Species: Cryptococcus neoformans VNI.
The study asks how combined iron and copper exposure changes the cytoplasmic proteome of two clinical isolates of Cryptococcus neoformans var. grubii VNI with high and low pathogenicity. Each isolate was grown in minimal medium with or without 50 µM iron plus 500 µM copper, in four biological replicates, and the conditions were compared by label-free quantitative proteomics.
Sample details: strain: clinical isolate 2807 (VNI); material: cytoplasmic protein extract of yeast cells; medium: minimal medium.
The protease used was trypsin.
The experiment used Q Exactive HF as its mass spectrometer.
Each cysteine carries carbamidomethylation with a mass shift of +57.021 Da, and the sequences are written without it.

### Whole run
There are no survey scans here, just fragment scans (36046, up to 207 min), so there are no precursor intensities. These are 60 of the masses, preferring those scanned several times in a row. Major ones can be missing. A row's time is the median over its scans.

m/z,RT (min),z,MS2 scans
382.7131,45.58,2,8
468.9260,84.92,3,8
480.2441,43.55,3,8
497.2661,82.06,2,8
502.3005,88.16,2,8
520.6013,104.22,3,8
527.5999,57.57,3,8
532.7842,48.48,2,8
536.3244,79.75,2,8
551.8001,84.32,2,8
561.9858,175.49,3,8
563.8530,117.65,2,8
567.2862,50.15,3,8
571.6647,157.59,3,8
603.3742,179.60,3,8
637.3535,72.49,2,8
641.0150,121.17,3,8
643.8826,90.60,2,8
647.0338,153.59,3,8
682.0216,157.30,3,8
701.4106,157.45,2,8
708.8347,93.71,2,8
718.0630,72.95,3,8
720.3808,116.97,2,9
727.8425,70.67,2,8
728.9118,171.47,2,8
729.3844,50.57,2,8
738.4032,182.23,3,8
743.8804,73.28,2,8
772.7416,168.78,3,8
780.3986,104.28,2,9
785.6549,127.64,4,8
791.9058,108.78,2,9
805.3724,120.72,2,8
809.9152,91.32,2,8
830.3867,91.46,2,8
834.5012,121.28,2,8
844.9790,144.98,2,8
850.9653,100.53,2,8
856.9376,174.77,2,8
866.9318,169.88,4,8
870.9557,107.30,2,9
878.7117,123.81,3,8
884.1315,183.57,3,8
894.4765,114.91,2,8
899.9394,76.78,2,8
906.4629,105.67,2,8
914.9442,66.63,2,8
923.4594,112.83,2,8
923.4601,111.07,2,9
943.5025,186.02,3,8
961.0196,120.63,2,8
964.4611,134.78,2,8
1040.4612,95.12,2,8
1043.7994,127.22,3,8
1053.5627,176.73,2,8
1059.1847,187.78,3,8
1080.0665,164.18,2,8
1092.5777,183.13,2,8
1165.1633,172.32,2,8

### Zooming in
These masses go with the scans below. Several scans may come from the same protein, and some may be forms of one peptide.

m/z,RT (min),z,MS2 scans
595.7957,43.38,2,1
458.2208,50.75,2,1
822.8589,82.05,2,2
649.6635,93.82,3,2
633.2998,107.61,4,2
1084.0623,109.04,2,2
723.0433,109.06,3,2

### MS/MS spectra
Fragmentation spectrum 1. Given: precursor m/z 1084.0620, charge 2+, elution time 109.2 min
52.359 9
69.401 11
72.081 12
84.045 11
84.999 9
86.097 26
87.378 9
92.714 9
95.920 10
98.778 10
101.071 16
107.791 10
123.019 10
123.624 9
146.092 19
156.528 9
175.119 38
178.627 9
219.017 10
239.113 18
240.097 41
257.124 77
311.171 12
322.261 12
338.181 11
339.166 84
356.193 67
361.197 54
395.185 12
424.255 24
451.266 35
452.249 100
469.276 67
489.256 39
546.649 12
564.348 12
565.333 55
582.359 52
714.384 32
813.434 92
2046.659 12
Top hit: QQVLIQDDVTDVPNLQWR (probable)
Identified fragments: 72.081 = imm V; 84.045 = imm Q-17; 86.097 = imm L/I; 101.071 = a(1); 175.119 = y(1); 239.113 = b(2)-18; 240.097 = b(2)-17; 257.124 = b(2); 311.171 = int VPN; 338.181 = b(3)-18; 339.166 = b(3)-17; 356.193 = b(3); 361.197 = y(2); 424.255 = int VPNL; 451.266 = b(4)-18; 452.249 = b(4)-17; 469.276 = b(4); 489.256 = y(3); 564.348 = b(5)-18; 565.333 = b(5)-17; 582.359 = b(5); 813.434 = y(6)

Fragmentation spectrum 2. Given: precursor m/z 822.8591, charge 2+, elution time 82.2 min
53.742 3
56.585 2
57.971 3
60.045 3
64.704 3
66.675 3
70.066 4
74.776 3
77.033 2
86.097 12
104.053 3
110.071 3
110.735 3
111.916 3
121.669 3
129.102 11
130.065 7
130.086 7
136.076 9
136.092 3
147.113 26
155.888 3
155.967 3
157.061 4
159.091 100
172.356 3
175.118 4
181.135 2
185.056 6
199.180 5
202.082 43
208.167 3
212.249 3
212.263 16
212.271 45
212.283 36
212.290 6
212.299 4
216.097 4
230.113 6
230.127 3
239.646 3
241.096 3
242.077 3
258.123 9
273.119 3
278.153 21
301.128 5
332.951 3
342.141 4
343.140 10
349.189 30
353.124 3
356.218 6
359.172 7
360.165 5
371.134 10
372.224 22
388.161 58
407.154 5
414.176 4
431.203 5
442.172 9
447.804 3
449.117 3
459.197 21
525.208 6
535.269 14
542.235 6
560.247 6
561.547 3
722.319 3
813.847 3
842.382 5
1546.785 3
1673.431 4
Top hit: SNWATNEGSYWAMK (secure)
Identified fragments: 60.045 = a(1); 104.053 = imm M; 129.102 = y(1)-18; 130.086 = y(1)-17; 136.076 = imm Y; 147.113 = y(1); 159.091 = imm W; 185.056 = b(2)-17; 202.082 = b(2); 216.097 = int TN; 230.127 = int WA-28; 258.123 = int WA; 278.153 = y(2); 301.128 = int NW; 349.189 = y(3); 359.172 = int WAT; 360.165 = a(3); 371.134 = b(3)-17; 388.161 = b(3); 431.203 = a(4); 442.172 = b(4)-17; 459.197 = b(4); 535.269 = y(4); 542.235 = b(5)-18; 560.247 = b(5); 722.319 = y(12)^2; 813.847 = parent-18^2; 842.382 = y(7)

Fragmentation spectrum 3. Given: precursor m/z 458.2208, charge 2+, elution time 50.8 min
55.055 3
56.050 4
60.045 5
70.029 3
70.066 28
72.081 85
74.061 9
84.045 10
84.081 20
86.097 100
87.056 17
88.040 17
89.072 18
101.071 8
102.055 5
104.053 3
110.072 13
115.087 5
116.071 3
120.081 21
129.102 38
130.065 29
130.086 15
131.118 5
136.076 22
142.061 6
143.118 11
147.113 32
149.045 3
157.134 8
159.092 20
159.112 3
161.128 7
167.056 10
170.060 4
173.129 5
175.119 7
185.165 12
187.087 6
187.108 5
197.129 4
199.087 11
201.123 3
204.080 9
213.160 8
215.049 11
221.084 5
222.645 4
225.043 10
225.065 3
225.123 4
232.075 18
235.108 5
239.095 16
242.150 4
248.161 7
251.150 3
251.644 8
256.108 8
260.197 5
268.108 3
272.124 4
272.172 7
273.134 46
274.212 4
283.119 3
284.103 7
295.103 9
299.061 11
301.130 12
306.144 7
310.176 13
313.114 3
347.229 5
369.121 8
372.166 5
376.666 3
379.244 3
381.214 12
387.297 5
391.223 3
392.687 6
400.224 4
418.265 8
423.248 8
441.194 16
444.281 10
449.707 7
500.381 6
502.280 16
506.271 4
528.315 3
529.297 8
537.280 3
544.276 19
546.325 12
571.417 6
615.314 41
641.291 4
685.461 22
Top hit: NWAYAYK (secure)
Identified fragments: 84.081 = imm K-17; 87.056 = a(1); 129.102 = y(1)-18; 130.086 = y(1)-17; 136.076 = imm Y; 147.113 = y(1); 159.092 = imm W; 273.134 = a(2); 283.119 = b(2)-18; 284.103 = b(2)-17; 301.130 = b(2); 306.144 = int AYA; 310.176 = y(2); 372.166 = b(3); 381.214 = y(3); 392.687 = y(6)-17^2; 449.707 = parent-17^2; 544.276 = y(4); 615.314 = y(5)
Probable co-eluting peptide: KHIFDSVQASLK [z=3] - 260.197 = y(2); 347.229 = y(3); 379.244 = b(3); 418.265 = y(4); 546.325 = y(5)

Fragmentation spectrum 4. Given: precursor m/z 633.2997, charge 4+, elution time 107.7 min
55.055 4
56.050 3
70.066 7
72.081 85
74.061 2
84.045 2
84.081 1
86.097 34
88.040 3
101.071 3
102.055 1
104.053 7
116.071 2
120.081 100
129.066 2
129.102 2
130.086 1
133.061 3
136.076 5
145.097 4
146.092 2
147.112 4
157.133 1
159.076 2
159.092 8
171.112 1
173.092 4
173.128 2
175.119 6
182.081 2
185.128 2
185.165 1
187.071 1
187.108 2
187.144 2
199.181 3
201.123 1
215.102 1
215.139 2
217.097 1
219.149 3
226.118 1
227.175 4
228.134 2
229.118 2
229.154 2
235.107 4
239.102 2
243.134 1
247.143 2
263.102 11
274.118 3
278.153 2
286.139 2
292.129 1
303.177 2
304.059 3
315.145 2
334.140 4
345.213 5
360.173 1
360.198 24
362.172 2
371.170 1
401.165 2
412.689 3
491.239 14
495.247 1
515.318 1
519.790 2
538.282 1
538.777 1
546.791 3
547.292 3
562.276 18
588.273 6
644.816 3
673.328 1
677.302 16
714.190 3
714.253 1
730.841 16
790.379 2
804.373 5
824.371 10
Top hit: LTGHQTHGDLDIGDFVFDAMGQR (secure)
Identified fragments: 72.081 = imm V; 74.061 = imm T; 84.045 = imm Q-17; 86.097 = imm L/I; 88.040 = imm D; 101.071 = imm Q; 104.053 = imm M; 120.081 = imm F; 159.076 = int TG; 171.112 = int IG; 175.119 = y(1); 187.071 = int DA; 187.144 = a(2); 201.123 = int DL-28; 215.139 = b(2); 219.149 = int FV-28; 229.118 = int DL; 235.107 = int DF-28; 247.143 = int FV; 263.102 = int DF; 286.139 = int GDL; 303.177 = y(2); 334.140 = int FDA; 360.198 = y(3); 362.172 = int DFV; 401.165 = int GDLD; 412.689 = y(7)^2; 491.239 = y(4); 562.276 = y(5); 588.273 = b(11)^2; 644.816 = b(12)^2; 673.328 = b(13)^2; 677.302 = y(6); 730.841 = b(14)^2; 804.373 = b(15)^2; 824.371 = y(7)

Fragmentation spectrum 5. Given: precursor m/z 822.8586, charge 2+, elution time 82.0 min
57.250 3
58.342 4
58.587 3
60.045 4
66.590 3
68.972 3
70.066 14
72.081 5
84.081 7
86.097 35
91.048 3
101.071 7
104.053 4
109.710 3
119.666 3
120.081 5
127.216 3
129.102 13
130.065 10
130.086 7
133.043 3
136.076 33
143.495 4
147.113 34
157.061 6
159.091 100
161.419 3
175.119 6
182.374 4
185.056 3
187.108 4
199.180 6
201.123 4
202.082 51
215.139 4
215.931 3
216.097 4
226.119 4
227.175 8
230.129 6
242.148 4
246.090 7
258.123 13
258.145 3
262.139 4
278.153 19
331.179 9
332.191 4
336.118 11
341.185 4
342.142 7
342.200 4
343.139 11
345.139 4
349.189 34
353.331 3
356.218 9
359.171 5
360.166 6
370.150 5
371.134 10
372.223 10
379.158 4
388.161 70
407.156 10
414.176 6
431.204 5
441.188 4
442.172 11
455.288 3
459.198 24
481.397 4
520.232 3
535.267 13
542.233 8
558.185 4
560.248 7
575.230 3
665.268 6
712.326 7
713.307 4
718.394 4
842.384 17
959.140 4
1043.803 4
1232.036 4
The same precursor as scan 2 and at about the same time. Shared peaks include scan 2's b(3), b(4), b(5), y(1), y(2), y(3), y(4) and y(7).
Top hit: SNWATNEGSYWAMK (secure)
Identified fragments: 60.045 = a(1); 84.081 = imm K-17; 104.053 = imm M; 129.102 = y(1)-18; 130.086 = y(1)-17; 136.076 = imm Y; 147.113 = y(1); 159.091 = imm W; 185.056 = b(2)-17; 202.082 = b(2); 216.097 = int TN; 230.129 = int WA-28; 258.123 = int WA; 278.153 = y(2); 331.179 = y(3)-18; 345.139 = int TNE; 349.189 = y(3); 359.171 = int WAT; 360.166 = a(3); 370.150 = b(3)-18; 371.134 = b(3)-17; 388.161 = b(3); 431.204 = a(4); 441.188 = b(4)-18; 442.172 = b(4)-17; 459.198 = b(4); 535.267 = y(4); 542.233 = b(5)-18; 560.248 = b(5); 842.384 = y(7)

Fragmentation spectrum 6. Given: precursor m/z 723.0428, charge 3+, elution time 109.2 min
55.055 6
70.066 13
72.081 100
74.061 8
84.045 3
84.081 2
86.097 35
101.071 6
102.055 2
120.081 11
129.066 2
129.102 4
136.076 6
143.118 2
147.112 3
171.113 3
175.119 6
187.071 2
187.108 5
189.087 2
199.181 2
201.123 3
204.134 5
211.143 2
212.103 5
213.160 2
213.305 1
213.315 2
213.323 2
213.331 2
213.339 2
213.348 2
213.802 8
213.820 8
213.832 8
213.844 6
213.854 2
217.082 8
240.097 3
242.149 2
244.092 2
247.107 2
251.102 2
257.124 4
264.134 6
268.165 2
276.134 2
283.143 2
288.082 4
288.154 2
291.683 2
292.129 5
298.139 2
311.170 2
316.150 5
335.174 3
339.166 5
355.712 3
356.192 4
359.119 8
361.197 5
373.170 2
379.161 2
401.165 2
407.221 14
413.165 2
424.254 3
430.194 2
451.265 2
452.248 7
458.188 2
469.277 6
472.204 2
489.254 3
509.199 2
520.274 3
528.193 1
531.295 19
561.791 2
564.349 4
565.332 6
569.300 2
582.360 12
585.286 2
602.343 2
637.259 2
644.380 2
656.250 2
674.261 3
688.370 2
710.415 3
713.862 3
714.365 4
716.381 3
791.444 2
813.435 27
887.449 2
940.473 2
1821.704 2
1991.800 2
The same neutral mass as scan 1, in a different charge state and at about the same time. Recurring here: scan 1's b(2), b(3), b(4), b(5), y(1), y(2), y(3) and y(6).
Top hit: QQVLIQDDVTDVPNLQWR (secure)
Identified fragments: 70.066 = imm P; 72.081 = imm V; 74.061 = imm T; 84.045 = imm Q-17; 86.097 = imm L/I; 101.071 = a(1); 175.119 = y(1); 189.087 = int TD-28; 201.123 = int VT; 212.103 = int PN; 213.160 = int VL; 217.082 = int TD; 240.097 = b(2)-17; 242.149 = int IQ; 244.092 = int QD; 257.124 = b(2); 298.139 = int DVT-18; 311.170 = int VPN; 316.150 = int DVT; 339.166 = b(3)-17; 356.192 = b(3); 359.119 = int QDD; 361.197 = y(2); 407.221 = y(6)^2; 424.254 = int VPNL; 451.265 = b(4)-18; 452.248 = b(4)-17; 458.188 = int QDDV; 469.277 = b(4); 472.204 = int IQDD; 489.254 = y(3); 564.349 = b(5)-18; 565.332 = b(5)-17; 582.360 = b(5); 602.343 = y(4); 710.415 = b(6); 716.381 = y(5); 813.435 = y(6); 940.473 = b(8)

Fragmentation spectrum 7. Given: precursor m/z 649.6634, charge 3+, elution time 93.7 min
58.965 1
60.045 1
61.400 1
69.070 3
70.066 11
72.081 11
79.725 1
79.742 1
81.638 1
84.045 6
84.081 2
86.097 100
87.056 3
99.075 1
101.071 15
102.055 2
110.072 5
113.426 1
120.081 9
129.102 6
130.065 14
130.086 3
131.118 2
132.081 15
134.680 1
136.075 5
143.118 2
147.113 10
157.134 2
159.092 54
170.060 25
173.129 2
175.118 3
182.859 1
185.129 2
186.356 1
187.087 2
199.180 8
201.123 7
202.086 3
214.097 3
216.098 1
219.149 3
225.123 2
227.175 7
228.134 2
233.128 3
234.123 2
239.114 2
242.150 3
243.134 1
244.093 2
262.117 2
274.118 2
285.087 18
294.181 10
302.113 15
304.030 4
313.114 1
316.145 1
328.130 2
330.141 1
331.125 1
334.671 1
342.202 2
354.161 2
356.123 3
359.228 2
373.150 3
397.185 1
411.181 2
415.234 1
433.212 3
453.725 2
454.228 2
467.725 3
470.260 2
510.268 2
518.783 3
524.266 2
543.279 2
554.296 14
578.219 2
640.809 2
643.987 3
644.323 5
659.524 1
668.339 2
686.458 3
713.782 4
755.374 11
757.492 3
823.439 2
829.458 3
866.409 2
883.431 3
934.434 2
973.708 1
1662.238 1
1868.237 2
Top hit: WDALTHGGLIQSNPYFK (secure)
Identified fragments: 60.045 = imm S; 70.066 = imm P; 84.045 = imm Q-17; 84.081 = imm K-17; 86.097 = imm L/I; 87.056 = imm N; 101.071 = imm Q; 110.072 = imm H; 120.081 = imm F; 129.102 = y(1)-18; 130.086 = y(1)-17; 136.075 = imm Y; 147.113 = y(1); 157.134 = int AL-28; 159.092 = imm W; 185.129 = int AL; 199.180 = int LI-28; 216.098 = int QS; 227.175 = int LI; 228.134 = int GGL; 239.114 = int TH; 242.150 = int IQ; 274.118 = a(2); 294.181 = y(2); 302.113 = b(2); 330.141 = int QSN; 334.671 = y(5)^2; 373.150 = b(3); 433.212 = y(7)-18^2; 554.296 = y(4); 643.987 = parent-17^3; 644.323 = parent-17^3 isotope; 668.339 = y(5); 755.374 = y(6); 823.439 = y(15)^2; 866.409 = y(7)-17; 883.431 = y(7)

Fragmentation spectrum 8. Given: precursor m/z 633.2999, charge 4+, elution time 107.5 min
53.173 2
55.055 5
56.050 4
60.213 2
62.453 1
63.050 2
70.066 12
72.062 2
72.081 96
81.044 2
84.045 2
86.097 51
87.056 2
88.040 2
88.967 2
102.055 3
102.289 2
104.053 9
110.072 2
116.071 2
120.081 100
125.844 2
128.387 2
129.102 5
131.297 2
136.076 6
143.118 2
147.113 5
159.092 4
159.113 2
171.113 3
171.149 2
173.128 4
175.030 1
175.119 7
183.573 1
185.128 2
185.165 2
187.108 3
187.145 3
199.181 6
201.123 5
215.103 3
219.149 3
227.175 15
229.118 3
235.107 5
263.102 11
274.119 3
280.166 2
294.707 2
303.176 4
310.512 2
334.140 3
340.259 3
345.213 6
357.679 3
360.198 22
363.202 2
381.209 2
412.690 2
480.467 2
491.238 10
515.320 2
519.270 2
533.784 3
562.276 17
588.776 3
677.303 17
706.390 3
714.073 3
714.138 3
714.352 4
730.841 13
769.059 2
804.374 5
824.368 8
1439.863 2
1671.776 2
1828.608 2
The same precursor as scan 4 and at about the same time. Shared peaks include scan 4's y(1), y(2), y(3), y(4), y(5), y(6), y(7) and y(7)^2.
Top hit: LTGHQTHGDLDIGDFVFDAMGQR (probable)
Identified fragments: 72.081 = imm V; 84.045 = imm Q-17; 86.097 = imm L/I; 88.040 = imm D; 104.053 = imm M; 110.072 = imm H; 120.081 = imm F; 143.118 = int IG-28; 171.113 = int IG; 175.119 = y(1); 187.145 = a(2); 201.123 = int DL-28; 229.118 = int DL; 235.107 = int DF-28; 263.102 = int DF; 303.176 = y(2); 334.140 = int FDA; 360.198 = y(3); 412.690 = y(7)^2; 491.238 = y(4); 519.270 = b(5)-18; 562.276 = y(5); 677.303 = y(6); 730.841 = b(14)^2; 804.374 = b(15)^2; 824.368 = y(7)

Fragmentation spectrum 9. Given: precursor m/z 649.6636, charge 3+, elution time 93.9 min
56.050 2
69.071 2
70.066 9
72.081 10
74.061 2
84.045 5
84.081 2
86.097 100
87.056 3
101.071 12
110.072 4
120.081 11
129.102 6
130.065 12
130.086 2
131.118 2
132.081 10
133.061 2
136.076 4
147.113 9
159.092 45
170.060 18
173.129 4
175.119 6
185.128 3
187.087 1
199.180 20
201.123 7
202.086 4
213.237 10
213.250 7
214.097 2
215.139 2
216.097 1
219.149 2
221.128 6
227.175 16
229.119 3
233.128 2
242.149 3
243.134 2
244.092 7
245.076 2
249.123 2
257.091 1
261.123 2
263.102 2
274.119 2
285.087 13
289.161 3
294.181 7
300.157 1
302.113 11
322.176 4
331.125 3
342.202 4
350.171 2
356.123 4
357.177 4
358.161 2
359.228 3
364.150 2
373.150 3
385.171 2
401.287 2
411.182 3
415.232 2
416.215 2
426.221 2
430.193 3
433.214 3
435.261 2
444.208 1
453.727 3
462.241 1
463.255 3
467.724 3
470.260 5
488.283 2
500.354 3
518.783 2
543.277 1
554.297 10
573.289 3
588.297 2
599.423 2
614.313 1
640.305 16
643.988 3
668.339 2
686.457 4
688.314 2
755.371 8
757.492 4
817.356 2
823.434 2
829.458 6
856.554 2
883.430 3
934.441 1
Same precursor as scan 7 and at about the same time. The peaks in common include that scan's b(3), y(1), y(2), y(4), y(5), y(6), y(7) and y(15)^2.
Top hit: WDALTHGGLIQSNPYFK (secure)
Identified fragments: 70.066 = imm P; 74.061 = y(1)^2; 84.045 = imm Q-17; 84.081 = imm K-17; 86.097 = imm L/I; 87.056 = imm N; 101.071 = imm Q; 110.072 = imm H; 120.081 = imm F; 129.102 = y(1)-18; 130.086 = y(1)-17; 136.076 = imm Y; 147.113 = y(1); 159.092 = imm W; 185.128 = int AL; 199.180 = int LI-28; 215.139 = int LT; 216.097 = int QS; 227.175 = int LI; 233.128 = int PY-28; 242.149 = int IQ; 261.123 = int PY; 274.119 = a(2); 294.181 = y(2); 300.157 = int DAL; 302.113 = b(2); 373.150 = b(3); 433.214 = y(7)-18^2; 554.297 = y(4); 588.297 = b(11)-17^2; 643.988 = parent-17^3; 668.339 = y(5); 755.371 = y(6); 823.434 = y(15)^2; 883.430 = y(7)

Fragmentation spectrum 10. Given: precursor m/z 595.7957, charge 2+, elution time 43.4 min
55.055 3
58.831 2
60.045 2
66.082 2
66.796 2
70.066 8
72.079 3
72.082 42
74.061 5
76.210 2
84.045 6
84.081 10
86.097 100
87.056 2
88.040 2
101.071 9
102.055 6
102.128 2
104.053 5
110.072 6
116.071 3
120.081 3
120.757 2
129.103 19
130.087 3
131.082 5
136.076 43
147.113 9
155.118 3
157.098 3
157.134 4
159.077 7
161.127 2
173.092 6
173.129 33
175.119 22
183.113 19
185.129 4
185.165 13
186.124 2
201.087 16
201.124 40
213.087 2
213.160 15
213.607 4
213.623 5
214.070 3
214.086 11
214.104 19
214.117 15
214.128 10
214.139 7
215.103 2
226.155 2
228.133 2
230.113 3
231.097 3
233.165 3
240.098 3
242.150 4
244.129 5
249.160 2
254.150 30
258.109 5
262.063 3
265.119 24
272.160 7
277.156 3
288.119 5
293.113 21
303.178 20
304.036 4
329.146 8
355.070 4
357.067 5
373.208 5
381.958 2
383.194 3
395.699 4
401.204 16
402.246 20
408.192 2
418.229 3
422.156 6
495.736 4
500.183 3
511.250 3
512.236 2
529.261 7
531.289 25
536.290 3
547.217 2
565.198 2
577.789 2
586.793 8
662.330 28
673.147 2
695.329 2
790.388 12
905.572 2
Top hit: LSAEQMEVQR (secure)
Identified fragments: 60.045 = imm S; 72.082 = imm V; 84.045 = imm E-18; 86.097 = imm L/I; 101.071 = imm Q; 102.055 = imm E; 104.053 = imm M; 131.082 = int SA-28; 159.077 = int SA; 173.092 = int AE-28; 173.129 = a(2); 175.119 = y(1); 183.113 = b(2)-18; 201.087 = int AE; 201.124 = b(2); 228.133 = int VQ; 230.113 = int EQ-28; 240.098 = int EQ-18; 254.150 = b(3)-18; 258.109 = int EQ; 272.160 = b(3); 288.119 = int SAE; 303.178 = y(2); 329.146 = int AEQ; 373.208 = a(4); 383.194 = b(4)-18; 395.699 = y(6)^2; 401.204 = b(4); 402.246 = y(3); 495.736 = y(8)^2; 511.250 = b(5)-18; 512.236 = b(5)-17; 529.261 = b(5); 531.289 = y(4); 586.793 = parent-18^2; 662.330 = y(5); 790.388 = y(6)

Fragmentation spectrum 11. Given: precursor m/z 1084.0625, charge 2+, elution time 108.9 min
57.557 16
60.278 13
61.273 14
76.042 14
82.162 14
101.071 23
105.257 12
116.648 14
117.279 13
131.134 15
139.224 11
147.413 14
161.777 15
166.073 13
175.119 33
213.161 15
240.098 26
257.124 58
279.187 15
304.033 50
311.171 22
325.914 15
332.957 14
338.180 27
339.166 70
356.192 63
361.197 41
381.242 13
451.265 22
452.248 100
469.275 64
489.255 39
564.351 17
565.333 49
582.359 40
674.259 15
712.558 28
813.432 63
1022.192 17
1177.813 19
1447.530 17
Same precursor as scan 1 and at about the same time. The peaks in common include scan 1's b(2), b(3), b(4), b(5), y(1), y(2), y(3) and y(6).
Top hit: QQVLIQDDVTDVPNLQWR (probable)
Identified fragments: 101.071 = a(1); 175.119 = y(1); 213.161 = int VL; 240.098 = b(2)-17; 257.124 = b(2); 311.171 = int VPN; 338.180 = b(3)-18; 339.166 = b(3)-17; 356.192 = b(3); 361.197 = y(2); 451.265 = b(4)-18; 452.248 = b(4)-17; 469.275 = b(4); 489.255 = y(3); 564.351 = b(5)-18; 565.333 = b(5)-17; 582.359 = b(5); 813.432 = y(6)

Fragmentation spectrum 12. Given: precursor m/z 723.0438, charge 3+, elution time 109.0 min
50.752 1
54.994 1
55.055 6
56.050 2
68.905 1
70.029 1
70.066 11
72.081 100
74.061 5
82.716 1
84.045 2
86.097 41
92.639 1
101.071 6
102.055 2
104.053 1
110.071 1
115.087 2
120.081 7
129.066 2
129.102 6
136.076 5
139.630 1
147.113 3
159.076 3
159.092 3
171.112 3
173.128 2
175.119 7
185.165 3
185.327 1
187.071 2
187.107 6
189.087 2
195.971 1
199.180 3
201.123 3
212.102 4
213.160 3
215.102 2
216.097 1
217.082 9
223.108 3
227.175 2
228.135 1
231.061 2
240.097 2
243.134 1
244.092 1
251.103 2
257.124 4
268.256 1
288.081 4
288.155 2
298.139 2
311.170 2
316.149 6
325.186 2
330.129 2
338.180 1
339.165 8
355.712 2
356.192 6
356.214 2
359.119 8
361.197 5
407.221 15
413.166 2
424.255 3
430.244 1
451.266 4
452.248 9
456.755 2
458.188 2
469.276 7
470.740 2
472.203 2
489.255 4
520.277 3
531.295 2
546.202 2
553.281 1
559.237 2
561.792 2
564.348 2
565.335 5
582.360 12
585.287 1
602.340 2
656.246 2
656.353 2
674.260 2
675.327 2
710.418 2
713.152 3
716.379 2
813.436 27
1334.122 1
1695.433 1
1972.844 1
The same neutral mass as scan 1, in a different charge state and at about the same time. The peaks in common include that scan's b(2), b(3), b(4), b(5), y(1), y(2), y(3) and y(6).
Top hit: QQVLIQDDVTDVPNLQWR (secure)
Identified fragments: 70.066 = imm P; 72.081 = imm V; 74.061 = imm T; 84.045 = imm Q-17; 86.097 = imm L/I; 101.071 = a(1); 159.092 = imm W; 173.128 = int VT-28; 175.119 = y(1); 185.165 = int VL-28; 187.107 = int DV-28; 189.087 = int TD-28; 199.180 = int LI-28; 201.123 = int VT; 212.102 = int PN; 213.160 = int VL; 215.102 = int DV; 216.097 = int QD-28; 217.082 = int TD; 227.175 = int LI; 228.135 = int QV; 231.061 = int DD; 240.097 = b(2)-17; 244.092 = int QD; 257.124 = b(2); 298.139 = int DVT-18; 311.170 = int VPN; 316.149 = int DVT; 325.186 = int PNL; 330.129 = int DDV; 338.180 = b(3)-18; 339.165 = b(3)-17; 356.192 = b(3); 359.119 = int QDD; 361.197 = y(2); 407.221 = y(6)^2; 424.255 = int VPNL; 451.266 = b(4)-18; 452.248 = b(4)-17; 456.755 = y(7)^2; 458.188 = int QDDV; 469.276 = b(4); 472.203 = int IQDD; 489.255 = y(3); 564.348 = b(5)-18; 565.335 = b(5)-17; 582.360 = b(5); 602.340 = y(4); 710.418 = b(6); 716.379 = y(5); 813.436 = y(6)

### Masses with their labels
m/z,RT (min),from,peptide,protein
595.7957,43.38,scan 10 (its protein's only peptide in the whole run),LSAEQMEVQR,Uncharacterized protein (J9VNM8) (rests on one peptide)
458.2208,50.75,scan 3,NWAYAYK,Heparinase II/III family protein (J9VZG6)
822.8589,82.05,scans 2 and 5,SNWATNEGSYWAMK,Heparinase II/III family protein (J9VZG6)
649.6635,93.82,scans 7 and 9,WDALTHGGLIQSNPYFK,Heparinase II/III family protein (J9VZG6)
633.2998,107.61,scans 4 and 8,LTGHQTHGDLDIGDFVFDAMGQR,Heparinase II/III family protein (J9VZG6)
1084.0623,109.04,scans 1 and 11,QQVLIQDDVTDVPNLQWR,Heparinase II/III family protein (J9VZG6)
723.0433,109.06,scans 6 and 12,QQVLIQDDVTDVPNLQWR,Heparinase II/III family protein (J9VZG6)

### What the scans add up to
- Scans 1, 2, 3, 4, 5, 6, 7, 8, 9, 11 and 12: 5 peptides of Heparinase II/III family protein (CNAG_01854, J9VZG6). These scans cover residues 214-230, 275-281, 573-586, 590-612 and 714-731 of its 841 residues.